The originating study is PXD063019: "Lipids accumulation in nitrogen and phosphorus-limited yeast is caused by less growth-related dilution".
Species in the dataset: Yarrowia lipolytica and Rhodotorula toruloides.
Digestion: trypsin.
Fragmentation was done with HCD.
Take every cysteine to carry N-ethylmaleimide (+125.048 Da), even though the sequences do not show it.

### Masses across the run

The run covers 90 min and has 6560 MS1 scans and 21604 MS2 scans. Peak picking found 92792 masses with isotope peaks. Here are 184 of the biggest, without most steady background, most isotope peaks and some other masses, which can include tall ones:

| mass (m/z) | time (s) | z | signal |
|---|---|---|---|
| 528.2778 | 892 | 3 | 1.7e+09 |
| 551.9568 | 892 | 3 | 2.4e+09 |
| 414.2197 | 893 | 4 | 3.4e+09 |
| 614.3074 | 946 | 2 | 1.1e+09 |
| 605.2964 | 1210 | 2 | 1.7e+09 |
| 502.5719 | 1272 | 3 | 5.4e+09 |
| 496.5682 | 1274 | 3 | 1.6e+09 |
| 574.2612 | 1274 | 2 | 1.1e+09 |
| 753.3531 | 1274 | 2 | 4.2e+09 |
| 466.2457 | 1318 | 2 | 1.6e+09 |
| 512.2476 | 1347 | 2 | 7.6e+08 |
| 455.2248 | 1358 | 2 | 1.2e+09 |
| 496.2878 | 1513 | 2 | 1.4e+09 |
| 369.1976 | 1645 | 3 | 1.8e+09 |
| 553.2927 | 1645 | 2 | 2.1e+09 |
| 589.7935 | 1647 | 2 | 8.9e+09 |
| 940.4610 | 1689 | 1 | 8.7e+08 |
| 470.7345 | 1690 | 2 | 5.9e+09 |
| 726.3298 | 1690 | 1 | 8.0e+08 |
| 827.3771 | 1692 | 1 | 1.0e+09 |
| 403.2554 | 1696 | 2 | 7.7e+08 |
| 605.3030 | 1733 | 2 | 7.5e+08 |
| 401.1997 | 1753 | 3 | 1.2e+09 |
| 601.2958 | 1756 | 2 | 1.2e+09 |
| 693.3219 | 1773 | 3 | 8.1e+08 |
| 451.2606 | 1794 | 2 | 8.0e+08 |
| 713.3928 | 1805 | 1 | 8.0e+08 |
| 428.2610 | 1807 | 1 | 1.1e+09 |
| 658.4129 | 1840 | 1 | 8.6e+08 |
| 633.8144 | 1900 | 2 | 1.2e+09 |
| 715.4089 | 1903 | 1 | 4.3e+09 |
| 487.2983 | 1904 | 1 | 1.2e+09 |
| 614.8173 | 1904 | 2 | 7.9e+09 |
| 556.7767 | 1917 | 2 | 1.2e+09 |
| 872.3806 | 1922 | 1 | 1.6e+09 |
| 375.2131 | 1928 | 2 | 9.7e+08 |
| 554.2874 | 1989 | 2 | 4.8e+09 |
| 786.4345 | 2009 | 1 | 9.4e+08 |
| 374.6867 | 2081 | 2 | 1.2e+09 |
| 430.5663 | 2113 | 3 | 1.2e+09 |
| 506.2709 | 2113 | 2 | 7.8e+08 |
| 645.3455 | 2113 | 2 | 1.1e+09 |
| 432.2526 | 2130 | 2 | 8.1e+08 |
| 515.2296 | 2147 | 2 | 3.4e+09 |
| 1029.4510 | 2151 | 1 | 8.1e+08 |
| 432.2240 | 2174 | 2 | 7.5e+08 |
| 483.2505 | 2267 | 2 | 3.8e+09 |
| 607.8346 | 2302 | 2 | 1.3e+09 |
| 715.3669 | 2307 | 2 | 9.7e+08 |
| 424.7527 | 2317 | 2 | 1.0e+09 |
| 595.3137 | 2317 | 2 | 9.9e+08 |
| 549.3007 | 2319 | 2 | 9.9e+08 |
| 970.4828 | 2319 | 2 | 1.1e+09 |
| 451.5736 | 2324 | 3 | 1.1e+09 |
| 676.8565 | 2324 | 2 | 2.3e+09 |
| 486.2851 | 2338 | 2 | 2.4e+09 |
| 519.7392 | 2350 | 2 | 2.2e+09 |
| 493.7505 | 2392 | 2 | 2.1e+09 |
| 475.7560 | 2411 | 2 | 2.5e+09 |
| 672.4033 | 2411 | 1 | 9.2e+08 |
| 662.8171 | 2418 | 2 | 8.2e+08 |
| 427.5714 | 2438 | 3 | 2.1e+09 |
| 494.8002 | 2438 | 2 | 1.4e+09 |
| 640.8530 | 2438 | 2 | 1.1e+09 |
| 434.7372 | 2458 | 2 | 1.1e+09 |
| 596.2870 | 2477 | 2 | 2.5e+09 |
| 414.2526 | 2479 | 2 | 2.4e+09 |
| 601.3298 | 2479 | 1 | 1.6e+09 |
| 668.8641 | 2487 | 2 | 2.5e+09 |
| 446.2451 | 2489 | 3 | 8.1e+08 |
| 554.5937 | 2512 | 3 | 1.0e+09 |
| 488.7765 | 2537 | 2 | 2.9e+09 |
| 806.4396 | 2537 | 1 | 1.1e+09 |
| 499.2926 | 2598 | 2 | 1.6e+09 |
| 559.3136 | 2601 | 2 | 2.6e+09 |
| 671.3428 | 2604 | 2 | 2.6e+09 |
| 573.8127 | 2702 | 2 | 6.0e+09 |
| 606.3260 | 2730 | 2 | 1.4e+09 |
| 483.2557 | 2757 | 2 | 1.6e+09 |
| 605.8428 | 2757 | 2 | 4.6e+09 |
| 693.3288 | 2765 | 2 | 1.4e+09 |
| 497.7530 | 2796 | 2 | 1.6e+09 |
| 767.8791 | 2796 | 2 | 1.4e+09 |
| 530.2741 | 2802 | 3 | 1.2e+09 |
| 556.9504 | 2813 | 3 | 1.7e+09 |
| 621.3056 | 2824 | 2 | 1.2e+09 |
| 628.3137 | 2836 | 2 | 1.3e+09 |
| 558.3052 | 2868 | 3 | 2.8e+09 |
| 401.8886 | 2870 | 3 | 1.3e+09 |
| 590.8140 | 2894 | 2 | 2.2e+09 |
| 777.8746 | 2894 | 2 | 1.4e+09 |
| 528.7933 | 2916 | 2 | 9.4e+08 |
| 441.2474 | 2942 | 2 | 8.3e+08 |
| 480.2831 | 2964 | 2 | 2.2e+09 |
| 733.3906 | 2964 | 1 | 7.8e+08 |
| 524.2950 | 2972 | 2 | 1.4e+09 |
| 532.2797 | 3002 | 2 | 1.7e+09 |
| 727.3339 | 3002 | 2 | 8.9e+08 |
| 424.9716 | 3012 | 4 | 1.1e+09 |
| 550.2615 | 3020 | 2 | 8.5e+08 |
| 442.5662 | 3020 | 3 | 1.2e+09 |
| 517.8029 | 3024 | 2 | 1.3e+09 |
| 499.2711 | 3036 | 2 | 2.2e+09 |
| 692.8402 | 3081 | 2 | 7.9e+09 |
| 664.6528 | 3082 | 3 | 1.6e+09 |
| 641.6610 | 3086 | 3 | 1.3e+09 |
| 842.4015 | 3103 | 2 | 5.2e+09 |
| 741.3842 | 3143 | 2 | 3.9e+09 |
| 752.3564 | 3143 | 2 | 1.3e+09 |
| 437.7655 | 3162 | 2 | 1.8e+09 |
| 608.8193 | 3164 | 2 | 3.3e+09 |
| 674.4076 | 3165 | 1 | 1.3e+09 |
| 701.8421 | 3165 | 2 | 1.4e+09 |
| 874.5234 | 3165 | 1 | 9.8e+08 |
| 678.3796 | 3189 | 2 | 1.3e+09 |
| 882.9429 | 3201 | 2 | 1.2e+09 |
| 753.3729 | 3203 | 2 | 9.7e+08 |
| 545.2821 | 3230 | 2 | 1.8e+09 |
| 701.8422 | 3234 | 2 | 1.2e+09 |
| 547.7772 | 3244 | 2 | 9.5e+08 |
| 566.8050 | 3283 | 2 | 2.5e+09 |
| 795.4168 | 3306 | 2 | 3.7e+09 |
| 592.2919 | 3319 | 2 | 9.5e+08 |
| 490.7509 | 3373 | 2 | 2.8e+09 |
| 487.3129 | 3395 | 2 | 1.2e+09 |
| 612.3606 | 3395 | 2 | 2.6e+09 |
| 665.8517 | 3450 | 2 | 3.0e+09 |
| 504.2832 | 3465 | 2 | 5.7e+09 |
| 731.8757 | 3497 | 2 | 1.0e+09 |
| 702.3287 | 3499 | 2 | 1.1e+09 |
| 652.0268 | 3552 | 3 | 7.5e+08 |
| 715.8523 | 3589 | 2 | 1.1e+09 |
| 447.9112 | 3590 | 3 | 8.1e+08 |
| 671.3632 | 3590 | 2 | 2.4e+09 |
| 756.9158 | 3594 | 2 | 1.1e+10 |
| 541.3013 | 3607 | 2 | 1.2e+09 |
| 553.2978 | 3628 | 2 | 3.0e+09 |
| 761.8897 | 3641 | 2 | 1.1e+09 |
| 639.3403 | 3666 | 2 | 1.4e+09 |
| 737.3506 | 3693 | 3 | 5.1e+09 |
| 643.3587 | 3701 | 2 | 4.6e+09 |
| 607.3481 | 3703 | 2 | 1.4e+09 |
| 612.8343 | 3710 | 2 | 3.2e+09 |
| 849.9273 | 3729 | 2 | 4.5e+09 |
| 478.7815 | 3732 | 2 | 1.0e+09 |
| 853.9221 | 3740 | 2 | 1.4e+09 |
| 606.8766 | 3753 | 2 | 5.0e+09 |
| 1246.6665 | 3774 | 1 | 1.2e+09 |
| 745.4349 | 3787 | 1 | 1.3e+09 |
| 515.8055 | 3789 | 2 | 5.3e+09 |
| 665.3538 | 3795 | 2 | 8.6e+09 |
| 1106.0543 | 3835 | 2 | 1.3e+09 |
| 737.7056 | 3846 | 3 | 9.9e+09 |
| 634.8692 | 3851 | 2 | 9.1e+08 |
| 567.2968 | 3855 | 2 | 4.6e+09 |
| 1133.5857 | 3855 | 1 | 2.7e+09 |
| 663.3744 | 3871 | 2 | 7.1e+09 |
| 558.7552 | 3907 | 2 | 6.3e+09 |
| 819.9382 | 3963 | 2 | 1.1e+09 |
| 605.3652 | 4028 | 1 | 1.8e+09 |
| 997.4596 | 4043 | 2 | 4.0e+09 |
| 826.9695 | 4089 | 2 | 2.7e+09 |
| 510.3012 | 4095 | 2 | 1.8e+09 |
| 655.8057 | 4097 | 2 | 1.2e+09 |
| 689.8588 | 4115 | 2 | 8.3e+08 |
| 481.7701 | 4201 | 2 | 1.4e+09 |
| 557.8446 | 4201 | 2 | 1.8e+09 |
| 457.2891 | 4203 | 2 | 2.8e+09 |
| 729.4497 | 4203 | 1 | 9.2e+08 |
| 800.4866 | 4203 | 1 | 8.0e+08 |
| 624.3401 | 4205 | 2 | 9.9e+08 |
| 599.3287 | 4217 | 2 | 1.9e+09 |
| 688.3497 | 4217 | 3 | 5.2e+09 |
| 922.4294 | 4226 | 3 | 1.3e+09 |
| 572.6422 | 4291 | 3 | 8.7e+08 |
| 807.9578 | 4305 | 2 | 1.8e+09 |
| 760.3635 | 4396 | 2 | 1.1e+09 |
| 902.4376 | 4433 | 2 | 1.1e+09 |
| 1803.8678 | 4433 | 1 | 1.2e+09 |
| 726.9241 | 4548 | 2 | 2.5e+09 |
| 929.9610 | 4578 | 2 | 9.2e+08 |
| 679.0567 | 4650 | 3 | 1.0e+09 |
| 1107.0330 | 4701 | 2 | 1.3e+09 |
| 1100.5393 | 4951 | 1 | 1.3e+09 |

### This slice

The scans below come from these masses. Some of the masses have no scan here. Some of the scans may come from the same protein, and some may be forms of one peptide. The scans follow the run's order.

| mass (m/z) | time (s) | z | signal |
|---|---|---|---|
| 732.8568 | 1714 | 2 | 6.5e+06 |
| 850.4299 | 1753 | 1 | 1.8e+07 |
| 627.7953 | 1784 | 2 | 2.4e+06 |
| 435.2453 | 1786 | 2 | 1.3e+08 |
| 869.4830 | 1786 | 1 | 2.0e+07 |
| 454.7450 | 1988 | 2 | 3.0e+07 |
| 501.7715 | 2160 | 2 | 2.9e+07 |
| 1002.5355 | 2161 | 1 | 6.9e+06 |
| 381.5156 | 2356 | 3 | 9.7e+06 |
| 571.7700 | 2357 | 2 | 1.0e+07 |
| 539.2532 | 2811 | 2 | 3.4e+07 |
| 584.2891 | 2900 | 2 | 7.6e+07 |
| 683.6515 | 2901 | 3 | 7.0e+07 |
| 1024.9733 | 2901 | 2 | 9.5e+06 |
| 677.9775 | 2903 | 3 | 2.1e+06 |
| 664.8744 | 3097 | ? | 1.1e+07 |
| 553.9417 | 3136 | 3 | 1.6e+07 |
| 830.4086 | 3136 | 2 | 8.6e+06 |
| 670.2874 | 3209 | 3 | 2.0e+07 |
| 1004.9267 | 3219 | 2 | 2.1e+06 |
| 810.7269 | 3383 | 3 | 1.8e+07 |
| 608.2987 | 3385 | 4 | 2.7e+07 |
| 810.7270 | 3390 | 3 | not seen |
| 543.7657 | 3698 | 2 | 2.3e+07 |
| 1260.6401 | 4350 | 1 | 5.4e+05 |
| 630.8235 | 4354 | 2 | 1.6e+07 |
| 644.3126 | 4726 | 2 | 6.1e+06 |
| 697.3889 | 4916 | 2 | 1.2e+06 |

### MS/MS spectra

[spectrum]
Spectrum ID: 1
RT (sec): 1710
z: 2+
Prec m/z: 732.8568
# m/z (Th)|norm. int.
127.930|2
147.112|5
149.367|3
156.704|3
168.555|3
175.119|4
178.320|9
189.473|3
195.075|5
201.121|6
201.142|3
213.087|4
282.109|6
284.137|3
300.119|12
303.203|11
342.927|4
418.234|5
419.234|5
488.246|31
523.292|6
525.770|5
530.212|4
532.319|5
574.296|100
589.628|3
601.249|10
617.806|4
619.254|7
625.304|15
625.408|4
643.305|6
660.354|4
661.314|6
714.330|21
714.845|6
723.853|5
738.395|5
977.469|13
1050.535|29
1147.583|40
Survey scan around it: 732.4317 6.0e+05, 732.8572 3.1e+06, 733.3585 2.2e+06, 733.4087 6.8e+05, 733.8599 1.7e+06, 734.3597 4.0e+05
Putative IDs: {"[+42.0106]-TSSPPSQIHPSER": "very high"}
Annotation: 175.12 [y1+], 488.25 [y4+], 625.30 [y5+], 738.40 [y6+], 1050.54 [y9+], 525.77 [y9++], 1147.58 [y10+], 574.30 [y10++], 617.81 [y11++], 977.47 [b9+], 213.09 [b2-H2O+], 300.12 [b3-H2O+], 723.85 [precursor-H2O++]

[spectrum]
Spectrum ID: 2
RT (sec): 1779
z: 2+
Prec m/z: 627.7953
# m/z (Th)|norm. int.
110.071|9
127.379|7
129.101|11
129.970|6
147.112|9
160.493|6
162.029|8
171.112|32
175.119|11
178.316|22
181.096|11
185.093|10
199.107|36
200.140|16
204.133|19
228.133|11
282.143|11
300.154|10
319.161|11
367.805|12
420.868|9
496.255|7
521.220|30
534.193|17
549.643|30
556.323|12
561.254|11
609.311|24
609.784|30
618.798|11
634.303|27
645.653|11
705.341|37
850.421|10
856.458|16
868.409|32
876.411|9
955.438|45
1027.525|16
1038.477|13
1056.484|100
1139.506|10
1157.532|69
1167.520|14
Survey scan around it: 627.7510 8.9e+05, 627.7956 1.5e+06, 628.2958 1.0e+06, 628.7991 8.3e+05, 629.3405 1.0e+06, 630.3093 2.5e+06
Putative IDs: {"PTTSYALSDDGK": "very high"}
Annotation: 147.11 [y1+], 204.13 [y2+], 319.16 [y3+], 521.22 [y5+], 634.30 [y6+], 705.34 [y7+], 868.41 [y8+], 955.44 [y9+], 1056.48 [y10+], 1157.53 [y11+], 199.11 [b2+], 300.15 [b3+], 129.10 [y1-H2O+], 1038.48 [y10-H2O+], 181.10 [b2-H2O+], 282.14 [b3-H2O+], 171.11 [a2+], 618.80 [precursor-H2O++]

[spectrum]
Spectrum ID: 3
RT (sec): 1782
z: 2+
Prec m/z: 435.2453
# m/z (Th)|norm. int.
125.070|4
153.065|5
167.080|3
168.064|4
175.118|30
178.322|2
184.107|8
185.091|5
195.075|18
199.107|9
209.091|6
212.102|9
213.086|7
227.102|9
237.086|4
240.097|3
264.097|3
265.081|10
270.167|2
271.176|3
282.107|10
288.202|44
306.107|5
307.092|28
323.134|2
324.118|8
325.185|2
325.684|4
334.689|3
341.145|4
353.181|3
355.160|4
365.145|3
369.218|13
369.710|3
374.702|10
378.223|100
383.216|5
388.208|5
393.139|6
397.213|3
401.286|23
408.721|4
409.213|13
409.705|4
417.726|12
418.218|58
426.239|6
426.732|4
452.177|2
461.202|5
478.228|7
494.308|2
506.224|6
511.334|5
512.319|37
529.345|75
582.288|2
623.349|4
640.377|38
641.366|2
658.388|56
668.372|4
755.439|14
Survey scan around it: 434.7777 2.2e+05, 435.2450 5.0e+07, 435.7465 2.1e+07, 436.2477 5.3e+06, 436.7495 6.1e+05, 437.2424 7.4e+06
Putative IDs: {"NPEQIIR": "very high"}
Annotation: 175.12 [y1+], 288.20 [y2+], 401.29 [y3+], 529.35 [y4+], 658.39 [y5+], 755.44 [y6+], 378.22 [y6++], 212.10 [b2+], 341.15 [b3+], 582.29 [b5+], 271.18 [y2-NH3+], 511.33 [y4-H2O+], 512.32 [y4-NH3+], 640.38 [y5-H2O+], 641.37 [y5-NH3+], 369.22 [y6-H2O++], 369.71 [y6-NH3++], 195.08 [b2-NH3+], 323.13 [b3-H2O+], 324.12 [b3-NH3+], 452.18 [b4-NH3+], 184.11 [a2+], 426.24 [precursor-H2O++], 426.73 [precursor-NH3++], 199.11 [int. PE-CO], 209.09 [int. PE-H2O], 227.10 [int. PE], 355.16 [int. PEQ]

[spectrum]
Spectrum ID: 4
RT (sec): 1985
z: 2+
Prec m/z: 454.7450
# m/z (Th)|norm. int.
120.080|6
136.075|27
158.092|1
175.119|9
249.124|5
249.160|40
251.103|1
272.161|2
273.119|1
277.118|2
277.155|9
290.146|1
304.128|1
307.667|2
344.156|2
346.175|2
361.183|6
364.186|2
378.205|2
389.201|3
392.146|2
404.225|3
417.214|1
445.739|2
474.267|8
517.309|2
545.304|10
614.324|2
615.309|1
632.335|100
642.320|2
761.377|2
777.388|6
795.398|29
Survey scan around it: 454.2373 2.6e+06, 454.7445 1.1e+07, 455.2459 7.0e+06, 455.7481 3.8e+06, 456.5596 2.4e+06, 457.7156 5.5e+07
Putative IDs: {"IYSALADR": "very high"}
Annotation: 175.12 [y1+], 290.15 [y2+], 361.18 [y3+], 474.27 [y4+], 545.30 [y5+], 632.34 [y6+], 795.40 [y7+], 277.16 [b2+], 364.19 [b3+], 158.09 [y1-NH3+], 273.12 [y2-NH3+], 344.16 [y3-NH3+], 614.32 [y6-H2O+], 615.31 [y6-NH3+], 307.67 [y6-H2O++], 777.39 [y7-H2O+], 389.20 [y7-H2O++], 346.18 [b3-H2O+], 417.21 [b4-H2O+], 249.16 [a2+], 445.74 [precursor-H2O++], 251.10 [int. YS], 272.16 [int. SAL], 136.08 [Y immonium]

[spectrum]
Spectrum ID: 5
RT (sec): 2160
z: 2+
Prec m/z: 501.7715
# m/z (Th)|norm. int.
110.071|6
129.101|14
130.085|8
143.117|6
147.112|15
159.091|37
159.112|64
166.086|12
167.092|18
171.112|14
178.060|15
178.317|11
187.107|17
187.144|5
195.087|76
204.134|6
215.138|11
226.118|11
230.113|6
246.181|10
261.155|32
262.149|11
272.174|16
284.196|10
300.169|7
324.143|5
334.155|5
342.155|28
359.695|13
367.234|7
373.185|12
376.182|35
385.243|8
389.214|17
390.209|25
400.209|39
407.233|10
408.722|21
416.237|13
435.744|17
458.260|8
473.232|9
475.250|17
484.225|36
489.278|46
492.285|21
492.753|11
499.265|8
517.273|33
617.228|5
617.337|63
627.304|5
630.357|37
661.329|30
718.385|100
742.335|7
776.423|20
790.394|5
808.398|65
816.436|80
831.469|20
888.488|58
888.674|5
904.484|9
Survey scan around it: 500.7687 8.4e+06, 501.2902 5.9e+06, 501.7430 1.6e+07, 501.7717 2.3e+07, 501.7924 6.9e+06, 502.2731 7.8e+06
Putative IDs: {"SVWIQGANK": "high"}
Annotation: 147.11 [y1+], 261.16 [y2+], 389.21 [y4+], 517.27 [y5+], 630.36 [y6+], 816.44 [y7+], 408.72 [y7++], 458.26 [y8++], 187.11 [b2+], 373.19 [b3+], 129.10 [y1-H2O+], 130.09 [y1-NH3+], 400.21 [y7-NH3++], 159.11 [a2+], 159.09 [W immonium]

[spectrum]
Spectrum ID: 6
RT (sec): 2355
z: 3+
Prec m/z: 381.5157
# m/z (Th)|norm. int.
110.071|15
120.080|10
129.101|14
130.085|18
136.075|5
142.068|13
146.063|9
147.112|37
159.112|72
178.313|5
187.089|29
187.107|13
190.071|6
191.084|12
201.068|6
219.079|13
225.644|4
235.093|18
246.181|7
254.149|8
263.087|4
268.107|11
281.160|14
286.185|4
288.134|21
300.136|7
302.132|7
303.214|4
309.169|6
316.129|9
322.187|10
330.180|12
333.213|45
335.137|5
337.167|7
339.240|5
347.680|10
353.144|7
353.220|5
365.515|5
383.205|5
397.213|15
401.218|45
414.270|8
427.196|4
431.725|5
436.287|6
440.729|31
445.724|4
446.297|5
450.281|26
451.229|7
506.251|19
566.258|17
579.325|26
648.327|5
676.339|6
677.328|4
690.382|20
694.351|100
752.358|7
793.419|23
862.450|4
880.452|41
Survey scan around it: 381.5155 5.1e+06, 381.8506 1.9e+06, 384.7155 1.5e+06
Putative IDs: {"MMSVDEFRK": "very high"}
Annotation: 147.11 [y1+], 303.21 [y2+], 450.28 [y3+], 225.64 [y3++], 579.33 [y4+], 694.35 [y5+], 347.68 [y5++], 793.42 [y6+], 397.21 [y6++], 880.45 [y7+], 440.73 [y7++], 506.25 [y8++], 263.09 [b2+], 129.10 [y1-H2O+], 130.09 [y1-NH3+], 286.19 [y2-NH3+], 281.16 [y4-H2O++], 676.34 [y5-H2O+], 677.33 [y5-NH3+], 431.73 [y7-H2O++], 235.09 [a2+], 159.11 [int. SV-CO], 187.11 [int. SV], 191.08 [int. MS-CO], 201.07 [int. MS-H2O], 219.08 [int. MS], 302.13 [int. SVD], 120.08 [F immonium]

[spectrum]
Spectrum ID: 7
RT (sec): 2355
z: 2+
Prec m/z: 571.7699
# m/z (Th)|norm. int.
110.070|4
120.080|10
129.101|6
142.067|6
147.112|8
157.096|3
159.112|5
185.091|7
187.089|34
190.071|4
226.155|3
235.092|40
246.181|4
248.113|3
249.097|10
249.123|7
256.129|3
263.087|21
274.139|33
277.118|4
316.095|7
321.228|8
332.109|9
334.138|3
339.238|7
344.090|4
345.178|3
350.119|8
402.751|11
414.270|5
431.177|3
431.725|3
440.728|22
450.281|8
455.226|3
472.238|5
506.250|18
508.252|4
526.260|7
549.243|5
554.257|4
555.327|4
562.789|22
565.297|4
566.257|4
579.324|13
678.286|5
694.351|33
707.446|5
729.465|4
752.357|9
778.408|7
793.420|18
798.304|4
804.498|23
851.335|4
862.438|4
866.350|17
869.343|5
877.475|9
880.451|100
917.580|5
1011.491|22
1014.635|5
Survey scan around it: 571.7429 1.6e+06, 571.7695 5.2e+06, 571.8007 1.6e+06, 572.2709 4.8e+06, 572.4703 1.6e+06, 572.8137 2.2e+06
The same neutral mass as scan 6, in a different charge state and at about the same time. Shared peaks include scan 6's y1+, y3+, y4+, y5+, y6+, y7+, y7++ and y8++.
Putative IDs: {"MMSVDEFRK": "very high"}
Annotation: 147.11 [y1+], 450.28 [y3+], 579.32 [y4+], 694.35 [y5+], 793.42 [y6+], 880.45 [y7+], 440.73 [y7++], 1011.49 [y8+], 506.25 [y8++], 263.09 [b2+], 350.12 [b3+], 129.10 [y1-H2O+], 862.44 [y7-H2O+], 431.73 [y7-H2O++], 332.11 [b3-H2O+], 431.18 [b4-H2O+], 235.09 [a2+], 120.08 [F immonium]
Probably co-isolated: FEGMEGMEGR/2 at m/z 571.73, with 277.12 [b2+], 334.14 [b3+], 549.24 [y5+], 678.29 [y6+], 866.35 [y8+]

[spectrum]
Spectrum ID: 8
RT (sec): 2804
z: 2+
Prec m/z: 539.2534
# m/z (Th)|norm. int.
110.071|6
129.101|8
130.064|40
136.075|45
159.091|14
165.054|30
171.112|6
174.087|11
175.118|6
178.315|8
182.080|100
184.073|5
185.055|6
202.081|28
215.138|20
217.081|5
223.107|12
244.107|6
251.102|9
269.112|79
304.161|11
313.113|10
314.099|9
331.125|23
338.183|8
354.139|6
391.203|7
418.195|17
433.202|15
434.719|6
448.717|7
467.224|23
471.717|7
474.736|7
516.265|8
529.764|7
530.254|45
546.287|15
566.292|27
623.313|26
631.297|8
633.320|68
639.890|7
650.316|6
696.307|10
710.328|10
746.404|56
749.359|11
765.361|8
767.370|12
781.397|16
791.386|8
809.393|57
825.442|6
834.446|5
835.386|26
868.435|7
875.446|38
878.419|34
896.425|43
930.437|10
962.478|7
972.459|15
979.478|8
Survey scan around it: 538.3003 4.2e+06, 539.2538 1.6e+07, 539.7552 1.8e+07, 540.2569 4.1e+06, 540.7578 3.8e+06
Putative IDs: {"LSHEVGWSY": "very high"}
Annotation: 182.08 [y1+], 269.11 [y2+], 338.18 [b3+], 467.22 [b4+], 566.29 [b5+], 623.31 [b6+], 809.39 [b7+], 896.43 [b8+], 448.72 [b8++], 251.10 [y2-H2O+], 791.39 [b7-H2O+], 878.42 [b8-H2O+], 781.40 [a7+], 868.44 [a8+], 530.25 [precursor-H2O++], 244.11 [int. GW], 354.14 [int. SHE], 110.07 [H immonium], 136.08 [Y immonium], 159.09 [W immonium]

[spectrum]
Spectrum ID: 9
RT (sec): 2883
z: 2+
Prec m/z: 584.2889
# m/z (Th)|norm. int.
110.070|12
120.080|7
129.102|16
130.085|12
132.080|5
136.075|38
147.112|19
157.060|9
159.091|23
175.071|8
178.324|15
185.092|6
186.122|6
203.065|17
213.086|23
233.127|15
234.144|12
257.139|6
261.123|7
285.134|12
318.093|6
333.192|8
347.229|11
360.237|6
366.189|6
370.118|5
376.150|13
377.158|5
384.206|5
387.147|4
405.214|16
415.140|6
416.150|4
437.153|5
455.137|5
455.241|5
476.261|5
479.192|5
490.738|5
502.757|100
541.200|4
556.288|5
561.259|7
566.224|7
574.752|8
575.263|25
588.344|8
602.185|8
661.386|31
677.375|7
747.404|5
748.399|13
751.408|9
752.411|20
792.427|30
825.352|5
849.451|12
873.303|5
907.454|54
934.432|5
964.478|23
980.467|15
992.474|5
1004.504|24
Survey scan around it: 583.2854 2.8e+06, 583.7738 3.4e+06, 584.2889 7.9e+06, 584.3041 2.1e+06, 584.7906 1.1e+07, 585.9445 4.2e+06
Putative IDs: {"YPDMGSAVLSK": "very high"}
Annotation: 147.11 [y1+], 234.14 [y2+], 347.23 [y3+], 661.39 [y7+], 792.43 [y8+], 907.45 [y9+], 1004.50 [y10+], 502.76 [y10++], 261.12 [b2+], 376.15 [b3+], 934.43 [b9+], 129.10 [y1-H2O+], 130.09 [y1-NH3+], 233.13 [a2+], 185.09 [int. PD-CO], 213.09 [int. PD], 136.08 [Y immonium]

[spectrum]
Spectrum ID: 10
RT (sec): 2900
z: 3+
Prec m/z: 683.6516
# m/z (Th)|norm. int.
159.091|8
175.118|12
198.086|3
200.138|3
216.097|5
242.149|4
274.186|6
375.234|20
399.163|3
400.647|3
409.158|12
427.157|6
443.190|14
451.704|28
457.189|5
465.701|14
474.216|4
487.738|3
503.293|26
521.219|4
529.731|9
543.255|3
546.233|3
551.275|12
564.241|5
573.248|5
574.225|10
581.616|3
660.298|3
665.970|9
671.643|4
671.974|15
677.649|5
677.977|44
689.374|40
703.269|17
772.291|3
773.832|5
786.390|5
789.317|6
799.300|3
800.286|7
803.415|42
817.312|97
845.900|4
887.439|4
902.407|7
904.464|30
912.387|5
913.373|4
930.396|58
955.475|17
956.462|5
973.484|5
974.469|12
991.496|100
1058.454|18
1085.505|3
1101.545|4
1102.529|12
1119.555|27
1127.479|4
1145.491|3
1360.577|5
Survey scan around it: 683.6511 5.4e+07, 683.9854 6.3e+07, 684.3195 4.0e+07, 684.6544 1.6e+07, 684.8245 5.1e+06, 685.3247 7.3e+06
Putative IDs: {"SSDHFENIQSTNWQTVR": "very high"}
Annotation: 175.12 [y1+], 274.19 [y2+], 375.23 [y3+], 503.29 [y4+], 689.37 [y5+], 803.42 [y6+], 904.46 [y7+], 991.50 [y8+], 1119.56 [y9+], 427.16 [b4+], 574.23 [b5+], 703.27 [b6+], 817.31 [b7+], 409.16 [b7++], 930.40 [b8+], 465.70 [b8++], 1058.45 [b9+], 529.73 [b9++], 1145.49 [b10+], 573.25 [b10++], 1360.58 [b12+], 773.83 [b13++], 786.39 [y6-NH3+], 887.44 [y7-NH3+], 973.48 [y8-H2O+], 974.47 [y8-NH3+], 487.74 [y8-NH3++], 1101.55 [y9-H2O+], 1102.53 [y9-NH3+], 551.28 [y9-H2O++], 799.30 [b7-H2O+], 800.29 [b7-NH3+], 400.65 [b7-NH3++], 912.39 [b8-H2O+], 913.37 [b8-NH3+], 457.19 [b8-NH3++], 521.22 [b9-NH3++], 1127.48 [b10-H2O+], 564.24 [b10-H2O++], 399.16 [a4+], 546.23 [a5+], 789.32 [a7+], 902.41 [a8+], 677.65 [precursor-H2O+++], 677.98 [precursor-NH3+++], 198.09 [int. QS-H2O], 216.10 [int. QS], 242.15 [int. IQ], 159.09 [W immonium]

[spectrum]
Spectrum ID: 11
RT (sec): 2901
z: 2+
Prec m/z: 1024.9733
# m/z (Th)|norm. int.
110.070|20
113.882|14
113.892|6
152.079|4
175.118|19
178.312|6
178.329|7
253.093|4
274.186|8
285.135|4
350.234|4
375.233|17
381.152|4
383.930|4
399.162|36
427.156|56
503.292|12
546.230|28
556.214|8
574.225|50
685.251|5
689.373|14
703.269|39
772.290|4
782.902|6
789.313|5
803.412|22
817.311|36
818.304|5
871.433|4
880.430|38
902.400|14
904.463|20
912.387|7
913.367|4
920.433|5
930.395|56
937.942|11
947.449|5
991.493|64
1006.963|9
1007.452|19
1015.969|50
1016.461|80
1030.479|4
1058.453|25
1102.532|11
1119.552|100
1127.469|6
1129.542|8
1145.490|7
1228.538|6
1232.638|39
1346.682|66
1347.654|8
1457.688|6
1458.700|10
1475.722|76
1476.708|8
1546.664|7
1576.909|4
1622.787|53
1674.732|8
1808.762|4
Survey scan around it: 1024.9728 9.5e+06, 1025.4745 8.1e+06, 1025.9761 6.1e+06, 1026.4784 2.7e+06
Same neutral mass as scan 10, in a different charge state and at about the same time. The peaks in common include scan 10's y2+, y3+, y4+, y5+, y6+, y7+, y8+ and y9+.
Putative IDs: {"SSDHFENIQSTNWQTVR": "very high"}
Annotation: 175.12 [y1+], 274.19 [y2+], 375.23 [y3+], 503.29 [y4+], 689.37 [y5+], 803.41 [y6+], 904.46 [y7+], 991.49 [y8+], 1119.55 [y9+], 1232.64 [y10+], 1346.68 [y11+], 1475.72 [y12+], 1622.79 [y13+], 880.43 [y14++], 937.94 [y15++], 427.16 [b4+], 574.23 [b5+], 703.27 [b6+], 817.31 [b7+], 930.40 [b8+], 1058.45 [b9+], 1145.49 [b10+], 1546.66 [b13+], 1102.53 [y9-NH3+], 1458.70 [y12-NH3+], 871.43 [y14-H2O++], 556.21 [b5-H2O+], 685.25 [b6-H2O+], 912.39 [b8-H2O+], 913.37 [b8-NH3+], 1127.47 [b10-H2O+], 399.16 [a4+], 546.23 [a5+], 789.31 [a7+], 902.40 [a8+], 1015.97 [precursor-H2O++], 1016.46 [precursor-NH3++], 253.09 [int. DH], 285.14 [int. HF], 110.07 [H immonium]

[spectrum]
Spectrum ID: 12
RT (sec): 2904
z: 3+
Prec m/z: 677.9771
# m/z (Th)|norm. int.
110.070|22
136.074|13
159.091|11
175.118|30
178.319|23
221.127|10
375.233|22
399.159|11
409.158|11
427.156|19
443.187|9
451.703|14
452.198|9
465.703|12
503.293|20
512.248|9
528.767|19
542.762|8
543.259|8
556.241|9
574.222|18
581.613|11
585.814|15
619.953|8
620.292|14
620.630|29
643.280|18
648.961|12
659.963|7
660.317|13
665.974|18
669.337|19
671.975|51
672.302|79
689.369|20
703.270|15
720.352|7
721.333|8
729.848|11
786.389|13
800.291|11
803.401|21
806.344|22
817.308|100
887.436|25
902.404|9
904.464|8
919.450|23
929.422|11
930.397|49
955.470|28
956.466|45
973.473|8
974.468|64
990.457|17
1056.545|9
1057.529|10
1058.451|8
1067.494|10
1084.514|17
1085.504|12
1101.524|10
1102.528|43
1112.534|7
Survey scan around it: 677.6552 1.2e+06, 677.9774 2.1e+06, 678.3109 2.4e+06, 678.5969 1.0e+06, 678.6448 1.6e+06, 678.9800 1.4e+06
Relative to scan 11, this peptide measures about 17.02 Da lighter. Shared peaks include that scan's b6+, b7+, b8+, b9+, y1+, y3+, y4+ and y5+. Shifted by that mass: scan 11's y6+ to 786.39, y7+ to 887.44, y8+ to 974.47, y9+ to 1102.53.
Putative IDs: {"SSDHFENIQSTN[-17.0265]WQTVR": "moderate"}
Annotation: 175.12 [y1+], 375.23 [y3+], 503.29 [y4+], 689.37 [y5+], 786.39 [y6+], 887.44 [y7+], 974.47 [y8+], 1102.53 [y9+], 729.85 [y12++], 803.40 [y13++], 581.61 [y14+++], 619.95 [y15+++], 648.96 [y16+++], 427.16 [b4+], 574.22 [b5+], 703.27 [b6+], 817.31 [b7+], 409.16 [b7++], 930.40 [b8+], 465.70 [b8++], 1058.45 [b9+], 929.42 [b16++], 956.47 [y8-H2O+], 1084.51 [y9-H2O+], 1085.50 [y9-NH3+], 542.76 [y9-H2O++], 543.26 [y9-NH3++], 721.33 [y12-NH3++], 800.29 [b7-NH3+], 399.16 [a4+], 902.40 [a8+], 671.98 [precursor-H2O+++], 672.30 [precursor-NH3+++], 110.07 [H immonium], 159.09 [W immonium], 620.29 [y15+++ iso1], 620.63 [y15+++ iso2]

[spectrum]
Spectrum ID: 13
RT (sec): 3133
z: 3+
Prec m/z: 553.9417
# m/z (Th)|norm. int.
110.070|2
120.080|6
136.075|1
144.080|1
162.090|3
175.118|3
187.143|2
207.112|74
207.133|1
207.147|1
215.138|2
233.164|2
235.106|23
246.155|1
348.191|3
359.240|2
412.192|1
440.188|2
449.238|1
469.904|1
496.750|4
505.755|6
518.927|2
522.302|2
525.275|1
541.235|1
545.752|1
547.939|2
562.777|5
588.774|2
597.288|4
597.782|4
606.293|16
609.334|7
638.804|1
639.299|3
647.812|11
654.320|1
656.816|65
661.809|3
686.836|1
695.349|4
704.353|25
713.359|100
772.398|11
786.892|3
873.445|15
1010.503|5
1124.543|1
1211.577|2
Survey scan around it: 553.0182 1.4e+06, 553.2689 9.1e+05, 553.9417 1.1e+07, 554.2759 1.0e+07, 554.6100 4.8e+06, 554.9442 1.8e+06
Putative IDs: {"SFLTSNHTYSYLAR": "very high"}
Annotation: 175.12 [y1+], 246.16 [y2+], 359.24 [y3+], 522.30 [y4+], 609.33 [y5+], 772.40 [y6+], 873.45 [y7+], 1010.50 [y8+], 505.76 [y8++], 1124.54 [y9+], 562.78 [y9++], 1211.58 [y10+], 606.29 [y10++], 656.82 [y11++], 713.36 [y12++], 786.89 [y13++], 235.11 [b2+], 348.19 [b3+], 449.24 [b4+], 496.75 [y8-H2O++], 597.29 [y10-H2O++], 597.78 [y10-NH3++], 647.81 [y11-H2O++], 704.35 [y12-H2O++], 207.11 [a2+], 547.94 [precursor-H2O+++], 187.14 [int. LT-CO], 215.14 [int. LT], 440.19 [int. TSNH], 110.07 [H immonium], 120.08 [F immonium], 136.08 [Y immonium]

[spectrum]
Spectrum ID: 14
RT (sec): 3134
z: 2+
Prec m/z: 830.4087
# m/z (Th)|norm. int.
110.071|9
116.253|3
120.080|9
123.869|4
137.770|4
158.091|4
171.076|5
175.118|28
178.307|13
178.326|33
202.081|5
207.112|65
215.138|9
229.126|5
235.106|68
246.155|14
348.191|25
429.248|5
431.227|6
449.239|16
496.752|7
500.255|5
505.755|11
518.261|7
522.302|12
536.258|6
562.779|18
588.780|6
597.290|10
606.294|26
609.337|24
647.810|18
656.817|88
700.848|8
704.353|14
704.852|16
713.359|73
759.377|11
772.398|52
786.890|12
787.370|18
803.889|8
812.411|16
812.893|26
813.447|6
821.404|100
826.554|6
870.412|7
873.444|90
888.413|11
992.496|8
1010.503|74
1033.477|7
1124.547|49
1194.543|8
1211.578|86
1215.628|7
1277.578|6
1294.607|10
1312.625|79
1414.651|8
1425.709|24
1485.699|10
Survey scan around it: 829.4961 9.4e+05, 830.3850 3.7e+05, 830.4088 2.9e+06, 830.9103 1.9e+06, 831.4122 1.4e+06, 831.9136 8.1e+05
The same neutral mass as scan 13, at another charge and at about the same time. Shared peaks include scan 13's y8++, y9+, y9++, y10+, y10++, y11++, y12++ and y13++.
Putative IDs: {"SFLTSNHTYSYLAR": "very high"}
Annotation: 175.12 [y1+], 246.16 [y2+], 522.30 [y4+], 609.34 [y5+], 772.40 [y6+], 873.44 [y7+], 1010.50 [y8+], 505.76 [y8++], 1124.55 [y9+], 562.78 [y9++], 1211.58 [y10+], 606.29 [y10++], 1312.63 [y11+], 656.82 [y11++], 1425.71 [y12+], 713.36 [y12++], 786.89 [y13++], 235.11 [b2+], 348.19 [b3+], 449.24 [b4+], 787.37 [b7+], 888.41 [b8+], 1414.65 [b12+], 1485.70 [b13+], 158.09 [y1-NH3+], 992.50 [y8-H2O+], 496.75 [y8-H2O++], 1194.54 [y10-NH3+], 597.29 [y10-H2O++], 1294.61 [y11-H2O+], 647.81 [y11-H2O++], 704.35 [y12-H2O++], 704.85 [y12-NH3++], 431.23 [b4-H2O+], 518.26 [b5-H2O+], 870.41 [b8-H2O+], 1033.48 [b9-H2O+], 207.11 [a2+], 759.38 [a7+], 821.40 [precursor-H2O++], 202.08 [int. SN], 215.14 [int. LT], 110.07 [H immonium], 120.08 [F immonium]

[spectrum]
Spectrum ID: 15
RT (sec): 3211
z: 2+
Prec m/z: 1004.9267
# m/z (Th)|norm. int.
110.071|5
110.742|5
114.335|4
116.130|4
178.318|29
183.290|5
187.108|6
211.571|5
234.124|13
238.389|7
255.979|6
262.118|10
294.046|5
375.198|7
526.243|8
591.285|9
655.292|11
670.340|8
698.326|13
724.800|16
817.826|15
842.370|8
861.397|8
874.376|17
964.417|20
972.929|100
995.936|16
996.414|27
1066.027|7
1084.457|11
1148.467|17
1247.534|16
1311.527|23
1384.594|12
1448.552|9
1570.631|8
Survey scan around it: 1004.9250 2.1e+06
Putative IDs: {"NFLGEHYNYTDEGM[+15.9949]FR": "high"}
Annotation: 526.24 [y4+], 655.29 [y5+], 1148.47 [y9+], 1311.53 [y10+], 724.80 [y11++], 817.83 [y13++], 874.38 [y14++], 262.12 [b2+], 375.20 [b3+], 698.33 [b6+], 861.40 [b7+], 591.29 [y5-CH4SO+], 1247.53 [y10-CH4SO+], 1384.59 [y11-CH4SO+], 842.37 [y14-CH4SO++], 234.12 [a2+], 972.93 [precursor-CH4SO++], 995.94 [precursor-H2O++], 996.41 [precursor-NH3++], 110.07 [H immonium]

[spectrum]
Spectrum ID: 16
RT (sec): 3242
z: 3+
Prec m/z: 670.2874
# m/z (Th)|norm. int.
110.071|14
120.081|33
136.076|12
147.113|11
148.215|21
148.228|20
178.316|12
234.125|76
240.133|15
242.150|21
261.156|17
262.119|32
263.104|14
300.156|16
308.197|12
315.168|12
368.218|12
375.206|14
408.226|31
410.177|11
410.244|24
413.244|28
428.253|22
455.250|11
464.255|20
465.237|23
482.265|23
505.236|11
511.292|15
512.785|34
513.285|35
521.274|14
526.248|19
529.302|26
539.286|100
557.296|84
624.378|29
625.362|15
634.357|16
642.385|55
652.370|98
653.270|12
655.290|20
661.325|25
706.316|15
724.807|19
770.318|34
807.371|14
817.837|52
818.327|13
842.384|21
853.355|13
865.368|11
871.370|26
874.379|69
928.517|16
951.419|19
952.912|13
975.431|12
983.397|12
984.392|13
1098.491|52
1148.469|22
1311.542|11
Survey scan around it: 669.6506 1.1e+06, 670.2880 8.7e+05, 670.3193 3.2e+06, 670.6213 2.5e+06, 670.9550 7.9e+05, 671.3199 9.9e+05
The same neutral mass as scan 15, in a different charge state. Recurring here: that scan's b3+, y4+, y5+, y9+, y10+, y11++, y13++ and y14++.
Putative IDs: {"NFLGEHYNYTDEGM[+15.9949]FR": "very high"}
Annotation: 526.25 [y4+], 655.29 [y5+], 770.32 [y6+], 871.37 [y7+], 1148.47 [y9+], 1311.54 [y10+], 724.81 [y11++], 817.84 [y13++], 874.38 [y14++], 262.12 [b2+], 375.21 [b3+], 975.43 [b8+], 706.32 [y6-CH4SO+], 807.37 [y7-CH4SO+], 853.36 [y7-H2O+], 842.38 [y14-CH4SO++], 865.37 [y14-H2O++], 234.13 [a2+], 300.16 [int. LGE], 110.07 [H immonium], 120.08 [F immonium], 136.08 [Y immonium]

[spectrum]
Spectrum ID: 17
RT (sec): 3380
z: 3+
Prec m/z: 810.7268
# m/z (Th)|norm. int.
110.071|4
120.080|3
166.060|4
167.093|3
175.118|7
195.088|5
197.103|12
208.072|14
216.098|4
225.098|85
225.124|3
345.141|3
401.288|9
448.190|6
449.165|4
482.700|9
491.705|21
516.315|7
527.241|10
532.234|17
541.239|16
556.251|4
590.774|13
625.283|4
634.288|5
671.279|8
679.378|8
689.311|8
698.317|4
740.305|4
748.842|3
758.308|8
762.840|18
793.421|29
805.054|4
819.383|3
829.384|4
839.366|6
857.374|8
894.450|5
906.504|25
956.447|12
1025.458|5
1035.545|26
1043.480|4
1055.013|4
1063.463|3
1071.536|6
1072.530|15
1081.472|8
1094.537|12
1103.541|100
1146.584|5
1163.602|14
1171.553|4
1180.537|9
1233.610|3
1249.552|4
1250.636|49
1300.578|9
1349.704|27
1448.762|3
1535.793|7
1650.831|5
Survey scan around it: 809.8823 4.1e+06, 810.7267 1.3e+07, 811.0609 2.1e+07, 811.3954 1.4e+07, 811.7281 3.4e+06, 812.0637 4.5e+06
Putative IDs: {"SHPSYAHDSVVSQEINYDLIR": "very high"}
Annotation: 175.12 [y1+], 401.29 [y3+], 516.32 [y4+], 679.38 [y5+], 793.42 [y6+], 906.50 [y7+], 1035.55 [y8+], 1163.60 [y9+], 1250.64 [y10+], 1349.70 [y11+], 1448.76 [y12+], 1535.79 [y13+], 1650.83 [y14+], 894.45 [y15++], 1055.01 [y18++], 1103.54 [y19++], 225.10 [b2+], 448.19 [b8++], 491.71 [b9++], 1081.47 [b10+], 541.24 [b10++], 1180.54 [b11+], 590.77 [b11++], 634.29 [b12++], 698.32 [b13++], 762.84 [b14++], 819.38 [b15++], 1146.58 [y9-NH3+], 1233.61 [y10-NH3+], 1094.54 [y19-H2O++], 482.70 [b9-H2O++], 1063.46 [b10-H2O+], 532.23 [b10-H2O++], 1249.55 [b12-H2O+], 689.31 [b13-H2O++], 197.10 [a2+], 805.05 [precursor-NH3+++], 216.10 [int. SQ], 345.14 [int. SQE], 556.25 [int. PSYAH], 671.28 [int. PSYAHD], 110.07 [H immonium]

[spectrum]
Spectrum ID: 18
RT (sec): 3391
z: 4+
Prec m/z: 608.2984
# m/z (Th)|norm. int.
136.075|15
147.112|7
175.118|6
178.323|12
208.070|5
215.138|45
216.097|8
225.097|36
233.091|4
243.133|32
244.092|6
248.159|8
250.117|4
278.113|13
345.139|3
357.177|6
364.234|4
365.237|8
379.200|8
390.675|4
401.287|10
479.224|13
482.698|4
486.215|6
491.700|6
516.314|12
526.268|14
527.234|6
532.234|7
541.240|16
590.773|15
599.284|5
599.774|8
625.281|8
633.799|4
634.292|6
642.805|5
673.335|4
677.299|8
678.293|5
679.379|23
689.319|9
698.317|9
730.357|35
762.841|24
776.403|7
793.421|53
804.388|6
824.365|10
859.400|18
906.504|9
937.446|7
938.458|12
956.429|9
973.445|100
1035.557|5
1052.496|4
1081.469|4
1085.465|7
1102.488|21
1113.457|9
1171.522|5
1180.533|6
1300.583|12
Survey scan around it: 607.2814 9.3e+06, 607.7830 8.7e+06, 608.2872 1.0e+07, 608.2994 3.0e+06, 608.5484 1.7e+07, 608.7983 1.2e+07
The same neutral mass as scan 17, in a different charge state and at about the same time. Shared peaks include that scan's b14++, y1+, y3+, y4+, y5+, y6+, y7+ and y8+.
Putative IDs: {"SHPSYAHDSVVSQEINYDLIR": "very high"}
Annotation: 175.12 [y1+], 401.29 [y3+], 516.31 [y4+], 679.38 [y5+], 793.42 [y6+], 906.50 [y7+], 1035.56 [y8+], 225.10 [b2+], 390.68 [b7++], 491.70 [b9++], 1081.47 [b10+], 541.24 [b10++], 1180.53 [b11+], 590.77 [b11++], 634.29 [b12++], 698.32 [b13++], 762.84 [b14++], 677.30 [b18+++], 776.40 [y6-NH3+], 625.28 [b6-H2O+], 482.70 [b9-H2O++], 532.23 [b10-H2O++], 689.32 [b13-H2O++], 345.14 [int. SQE], 357.18 [int. EIN], 136.08 [Y immonium]

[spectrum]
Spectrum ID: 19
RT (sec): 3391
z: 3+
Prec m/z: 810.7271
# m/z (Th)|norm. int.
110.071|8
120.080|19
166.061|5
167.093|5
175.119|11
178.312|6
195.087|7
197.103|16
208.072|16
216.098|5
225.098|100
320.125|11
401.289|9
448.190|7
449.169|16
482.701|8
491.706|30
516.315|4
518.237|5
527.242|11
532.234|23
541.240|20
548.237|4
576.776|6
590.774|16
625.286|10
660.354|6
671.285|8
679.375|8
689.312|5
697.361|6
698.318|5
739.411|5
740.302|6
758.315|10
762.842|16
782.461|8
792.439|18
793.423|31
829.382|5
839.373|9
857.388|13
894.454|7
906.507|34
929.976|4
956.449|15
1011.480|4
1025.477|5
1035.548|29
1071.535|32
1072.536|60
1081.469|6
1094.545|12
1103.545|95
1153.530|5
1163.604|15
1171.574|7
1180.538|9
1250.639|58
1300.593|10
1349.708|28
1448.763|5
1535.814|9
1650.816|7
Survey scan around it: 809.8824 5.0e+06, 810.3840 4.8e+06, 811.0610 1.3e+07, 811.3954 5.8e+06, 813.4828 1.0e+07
Same precursor as scan 17 and at about the same time. The peaks in common include scan 17's y9+, y10+, y11+, y12+, y13+, y14+, y15++ and y19++.
Putative IDs: {"SHPSYAHDSVVSQEINYDLIR": "very high"}
Annotation: 175.12 [y1+], 401.29 [y3+], 516.32 [y4+], 679.38 [y5+], 793.42 [y6+], 906.51 [y7+], 1035.55 [y8+], 1163.60 [y9+], 1250.64 [y10+], 1349.71 [y11+], 1448.76 [y12+], 1535.81 [y13+], 1650.82 [y14+], 894.45 [y15++], 929.98 [y16++], 1103.55 [y19++], 225.10 [b2+], 448.19 [b8++], 491.71 [b9++], 1081.47 [b10+], 541.24 [b10++], 1180.54 [b11+], 590.77 [b11++], 698.32 [b13++], 762.84 [b14++], 1094.55 [y19-H2O++], 482.70 [b9-H2O++], 532.23 [b10-H2O++], 625.29 [b12-H2O++], 689.31 [b13-H2O++], 197.10 [a2+], 216.10 [int. SQ], 110.07 [H immonium]
Probably co-isolated: DGFEVPADQPTSDIK/2 at m/z 809.88, with 320.13 [b3+], 449.17 [b4+], 548.24 [b5+], 660.35 [y6+], 1071.54 [y10+]

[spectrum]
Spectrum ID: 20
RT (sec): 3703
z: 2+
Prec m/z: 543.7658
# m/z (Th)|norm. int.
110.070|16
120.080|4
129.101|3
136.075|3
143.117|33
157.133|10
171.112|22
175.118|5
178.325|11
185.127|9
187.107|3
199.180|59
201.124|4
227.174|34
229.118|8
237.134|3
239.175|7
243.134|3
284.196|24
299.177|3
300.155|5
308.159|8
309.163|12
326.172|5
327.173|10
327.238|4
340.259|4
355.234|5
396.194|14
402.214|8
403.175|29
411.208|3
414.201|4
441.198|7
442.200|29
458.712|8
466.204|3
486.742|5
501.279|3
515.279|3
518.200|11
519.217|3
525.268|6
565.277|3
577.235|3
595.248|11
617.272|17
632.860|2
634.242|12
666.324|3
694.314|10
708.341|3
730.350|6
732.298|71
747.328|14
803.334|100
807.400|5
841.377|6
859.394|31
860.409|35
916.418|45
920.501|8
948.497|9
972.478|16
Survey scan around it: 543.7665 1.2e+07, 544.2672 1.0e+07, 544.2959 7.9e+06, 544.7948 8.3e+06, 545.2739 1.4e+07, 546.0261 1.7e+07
Putative IDs: {"GLLADVDCR": "very high"}
Annotation: 175.12 [y1+], 403.18 [y2+], 518.20 [y3+], 617.27 [y4+], 732.30 [y5+], 803.33 [y6+], 916.42 [y7+], 458.71 [y7++], 171.11 [b2+], 284.20 [b3+], 355.23 [b4+], 143.12 [a2+], 327.24 [a4+], 157.13 [int. LA-CO], 185.13 [int. LA], 199.18 [int. LL-CO], 227.17 [int. LL], 300.16 [int. LAD]

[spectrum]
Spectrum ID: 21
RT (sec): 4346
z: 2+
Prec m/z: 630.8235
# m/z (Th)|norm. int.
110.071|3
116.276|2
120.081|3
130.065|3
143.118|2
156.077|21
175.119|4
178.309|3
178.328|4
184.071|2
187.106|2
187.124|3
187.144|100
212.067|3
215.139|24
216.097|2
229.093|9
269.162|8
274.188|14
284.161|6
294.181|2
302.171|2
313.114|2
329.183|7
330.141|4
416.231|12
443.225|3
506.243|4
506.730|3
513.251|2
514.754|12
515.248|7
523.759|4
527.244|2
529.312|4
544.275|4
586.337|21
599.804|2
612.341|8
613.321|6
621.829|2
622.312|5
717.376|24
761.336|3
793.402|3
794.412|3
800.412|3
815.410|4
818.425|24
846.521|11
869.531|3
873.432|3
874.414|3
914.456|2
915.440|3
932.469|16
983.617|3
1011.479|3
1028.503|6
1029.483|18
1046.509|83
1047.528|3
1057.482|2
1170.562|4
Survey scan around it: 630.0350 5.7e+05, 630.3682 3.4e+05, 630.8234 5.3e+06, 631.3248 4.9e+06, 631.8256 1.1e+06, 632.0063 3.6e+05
Putative IDs: {"TINNTMGLFLH": "very high"}
Annotation: 156.08 [y1+], 269.16 [y2+], 416.23 [y3+], 529.31 [y4+], 586.34 [y5+], 717.38 [y6+], 818.43 [y7+], 932.47 [y8+], 1046.51 [y9+], 523.76 [y9++], 215.14 [b2+], 329.18 [b3+], 443.23 [b4+], 544.28 [b5+], 800.41 [y7-H2O+], 914.46 [y8-H2O+], 915.44 [y8-NH3+], 1028.50 [y9-H2O+], 1029.48 [y9-NH3+], 514.75 [y9-H2O++], 515.25 [y9-NH3++], 527.24 [b5-NH3+], 187.14 [a2+], 622.31 [precursor-NH3++], 216.10 [int. NT], 229.09 [int. NN], 330.14 [int. NNT], 110.07 [H immonium], 120.08 [F immonium]

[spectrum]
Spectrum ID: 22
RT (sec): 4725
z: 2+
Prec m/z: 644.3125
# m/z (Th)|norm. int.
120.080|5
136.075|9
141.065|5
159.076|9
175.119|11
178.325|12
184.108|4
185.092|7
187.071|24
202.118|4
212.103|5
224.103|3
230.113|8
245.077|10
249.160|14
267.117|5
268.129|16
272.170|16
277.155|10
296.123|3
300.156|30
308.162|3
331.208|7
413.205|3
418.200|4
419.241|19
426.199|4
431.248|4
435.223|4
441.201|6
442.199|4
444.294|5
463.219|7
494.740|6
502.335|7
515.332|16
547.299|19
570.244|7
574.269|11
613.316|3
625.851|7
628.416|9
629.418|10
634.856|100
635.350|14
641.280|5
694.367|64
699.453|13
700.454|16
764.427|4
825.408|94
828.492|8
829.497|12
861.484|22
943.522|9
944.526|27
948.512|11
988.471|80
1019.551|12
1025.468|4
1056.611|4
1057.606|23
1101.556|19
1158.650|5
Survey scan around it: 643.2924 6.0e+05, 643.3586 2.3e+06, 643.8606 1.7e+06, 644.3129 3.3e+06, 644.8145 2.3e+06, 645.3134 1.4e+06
Putative IDs: {"GELYMFQFPR": "very high"}
Annotation: 175.12 [y1+], 272.17 [y2+], 419.24 [y3+], 547.30 [y4+], 694.37 [y5+], 825.41 [y6+], 413.21 [y6++], 988.47 [y7+], 494.74 [y7++], 1101.56 [y8+], 187.07 [b2+], 300.16 [b3+], 463.22 [b4+], 159.08 [a2+], 435.22 [a4+], 249.16 [int. LY-CO], 277.16 [int. LY], 120.08 [F immonium], 136.08 [Y immonium]
Probably co-isolated: QTIDEAIALGVR/2 at m/z 643.36, with 230.11 [b2+], 331.21 [y3+], 444.29 [y4+], 515.33 [y5+], 628.42 [y6+], 699.45 [y7+], 828.49 [y8+], 943.52 [y9+], 1056.61 [y10+]

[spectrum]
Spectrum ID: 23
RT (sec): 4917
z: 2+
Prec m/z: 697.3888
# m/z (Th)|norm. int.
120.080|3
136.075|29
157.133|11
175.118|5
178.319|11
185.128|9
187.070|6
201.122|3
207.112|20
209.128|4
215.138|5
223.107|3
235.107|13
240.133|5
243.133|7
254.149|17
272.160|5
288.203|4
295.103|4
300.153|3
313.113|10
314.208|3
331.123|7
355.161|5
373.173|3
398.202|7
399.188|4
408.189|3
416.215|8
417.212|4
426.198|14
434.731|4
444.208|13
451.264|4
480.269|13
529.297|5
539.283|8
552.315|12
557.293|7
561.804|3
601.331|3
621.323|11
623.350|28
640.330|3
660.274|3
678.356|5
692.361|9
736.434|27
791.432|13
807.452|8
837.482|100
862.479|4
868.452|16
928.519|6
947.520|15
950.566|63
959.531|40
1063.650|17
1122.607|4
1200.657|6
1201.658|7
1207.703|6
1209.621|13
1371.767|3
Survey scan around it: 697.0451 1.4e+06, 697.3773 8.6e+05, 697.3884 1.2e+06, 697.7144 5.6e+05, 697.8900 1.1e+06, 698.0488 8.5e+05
Putative IDs: {"ADGSLITLATYIR": "very high"}
Annotation: 175.12 [y1+], 288.20 [y2+], 451.26 [y3+], 552.32 [y4+], 623.35 [y5+], 736.43 [y6+], 837.48 [y7+], 950.57 [y8+], 1063.65 [y9+], 1207.70 [y11+], 187.07 [b2+], 331.12 [b4+], 444.21 [b5+], 557.29 [b6+], 313.11 [b4-H2O+], 426.20 [b5-H2O+], 539.28 [b6-H2O+], 640.33 [b7-H2O+], 416.22 [a5+], 529.30 [a6+], 157.13 [int. LA-CO], 185.13 [int. LA], 201.12 [int. SL], 215.14 [int. IT], 314.21 [int. SLI], 373.17 [int. DGSL], 136.08 [Y immonium]

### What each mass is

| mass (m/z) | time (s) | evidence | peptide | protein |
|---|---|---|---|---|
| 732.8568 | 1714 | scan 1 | [+42.0106]-TSSPPSQIHPSER | RNase III domain-containing protein (A0A2T0ACZ2) |
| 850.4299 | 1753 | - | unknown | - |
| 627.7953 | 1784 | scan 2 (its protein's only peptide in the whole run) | PTTSYALSDDGK | Putative mitochondrion protein (A0A2T0A778) (rests on one peptide) |
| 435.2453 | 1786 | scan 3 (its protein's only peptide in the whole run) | NPEQIIR | 50S ribosomal protein L13 (A0A0K3CR35) (rests on one peptide) |
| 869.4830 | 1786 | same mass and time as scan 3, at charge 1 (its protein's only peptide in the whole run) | NPEQIIR | 50S ribosomal protein L13 (A0A0K3CR35) (rests on one peptide) |
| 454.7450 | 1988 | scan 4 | IYSALADR | Nucleoporin nup189 (A0A0K3CTW7) |
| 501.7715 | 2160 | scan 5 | SVWIQGANK | Nucleoporin nup189 (A0A0K3CTW7) |
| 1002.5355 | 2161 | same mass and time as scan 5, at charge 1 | SVWIQGANK | Nucleoporin nup189 (A0A0K3CTW7) |
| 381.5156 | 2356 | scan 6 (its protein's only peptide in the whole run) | MMSVDEFRK | Putative N6-adenine methyltransferase-domain containing protein (A0A0K3CMB5) (rests on one peptide) |
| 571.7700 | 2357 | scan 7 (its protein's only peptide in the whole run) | MMSVDEFRK | Putative N6-adenine methyltransferase-domain containing protein (A0A0K3CMB5) (rests on one peptide) |
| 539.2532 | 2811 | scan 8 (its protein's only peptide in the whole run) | LSHEVGWSY | 60S ribosomal protein l16 (A0A511KMK3) (rests on one peptide) |
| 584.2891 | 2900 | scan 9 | YPDMGSAVLSK | RNase III domain-containing protein (A0A2T0ACZ2) |
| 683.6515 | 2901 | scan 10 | SSDHFENIQSTNWQTVR | Glutamate--cysteine ligase (A0A0K3CD10) |
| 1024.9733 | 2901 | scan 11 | SSDHFENIQSTNWQTVR | Glutamate--cysteine ligase (A0A0K3CD10) |
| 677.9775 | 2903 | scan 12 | SSDHFENIQSTN[-17.0265]WQTVR (uncertain) | Glutamate--cysteine ligase (A0A0K3CD10), if the peptide is right |
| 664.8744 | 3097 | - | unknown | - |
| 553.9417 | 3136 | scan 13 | SFLTSNHTYSYLAR | RNase III domain-containing protein (A0A2T0ACZ2) |
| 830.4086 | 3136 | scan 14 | SFLTSNHTYSYLAR | RNase III domain-containing protein (A0A2T0ACZ2) |
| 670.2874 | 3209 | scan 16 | NFLGEHYNYTDEGM[+15.9949]FR | BY PROTMAP: gi|472580437|gb|EMS18237.1| delta-12 fatty acid desaturase [Rhodosporidium toruloides NP11] gi|647395144|emb|CDR36347.1| RHTO0S02e00760g1_1 [Rhodosporidium toruloides] (A0A0K3CBP2) |
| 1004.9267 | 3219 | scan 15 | NFLGEHYNYTDEGM[+15.9949]FR | BY PROTMAP: gi|472580437|gb|EMS18237.1| delta-12 fatty acid desaturase [Rhodosporidium toruloides NP11] gi|647395144|emb|CDR36347.1| RHTO0S02e00760g1_1 [Rhodosporidium toruloides] (A0A0K3CBP2) |
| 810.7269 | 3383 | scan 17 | SHPSYAHDSVVSQEINYDLIR | Glutamate--cysteine ligase (A0A0K3CD10) |
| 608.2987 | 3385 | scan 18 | SHPSYAHDSVVSQEINYDLIR | Glutamate--cysteine ligase (A0A0K3CD10) |
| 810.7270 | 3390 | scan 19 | SHPSYAHDSVVSQEINYDLIR | Glutamate--cysteine ligase (A0A0K3CD10) |
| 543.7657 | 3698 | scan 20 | GLLADVDCR | Glutamate--cysteine ligase (A0A0K3CD10) |
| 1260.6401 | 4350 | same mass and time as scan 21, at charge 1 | TINNTMGLFLH | BY PROTMAP: gi|472580437|gb|EMS18237.1| delta-12 fatty acid desaturase [Rhodosporidium toruloides NP11] gi|647395144|emb|CDR36347.1| RHTO0S02e00760g1_1 [Rhodosporidium toruloides] (A0A0K3CBP2) |
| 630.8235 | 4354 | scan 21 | TINNTMGLFLH | BY PROTMAP: gi|472580437|gb|EMS18237.1| delta-12 fatty acid desaturase [Rhodosporidium toruloides NP11] gi|647395144|emb|CDR36347.1| RHTO0S02e00760g1_1 [Rhodosporidium toruloides] (A0A0K3CBP2) |
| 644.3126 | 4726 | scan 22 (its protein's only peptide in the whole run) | GELYMFQFPR | BY PROTMAP: gi|472583503|gb|EMS21136.1| protein of RNA polymerase III Rpc4 family [Rhodosporidium toruloides NP11] gi|647396866|emb|CDR39503.1| RHTO0S04e05820g1_1 [Rhodosporidium toruloides] (A0A0K3C6W0) (rests on one peptide) |
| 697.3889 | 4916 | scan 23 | ADGSLITLATYIR | Glutamate--cysteine ligase (A0A0K3CD10) |

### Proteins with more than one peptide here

- Scans 1, 9, 13 and 14: 3 peptides of RNase III domain-containing protein (AAT19DRAFT_12885, A0A2T0ACZ2). These scans cover residues 2-14, 99-109 and 112-125 of its 360 residues.
- Scans 4 and 5: 2 peptides of Nucleoporin nup189 (FGENESH: predicted gene_14.92, A0A0K3CTW7). These scans cover residues 777-784 and 958-966 of its 982 residues.
- Scans 10, 11, 17, 18, 19, 20 and 23: 4 peptides of Glutamate--cysteine ligase (FGENESH: predicted gene_2.91, A0A0K3CD10). These scans cover residues 314-322, 423-439, 663-675 and 680-700 of its 784 residues. Scan 12 may belong here too.
- Scans 15, 16 and 21: 2 peptides of BY PROTMAP: gi|472580437|gb|EMS18237.1| delta-12 fatty acid desaturase [Rhodosporidium toruloides NP11] gi|647395144|emb|CDR36347.1| RHTO0S02e00760g1_1 [Rhodosporidium toruloides] (FGENESH: predicted gene_1.422, A0A0K3CBP2). These scans cover residues 151-161 and 390-405 of its 451 residues.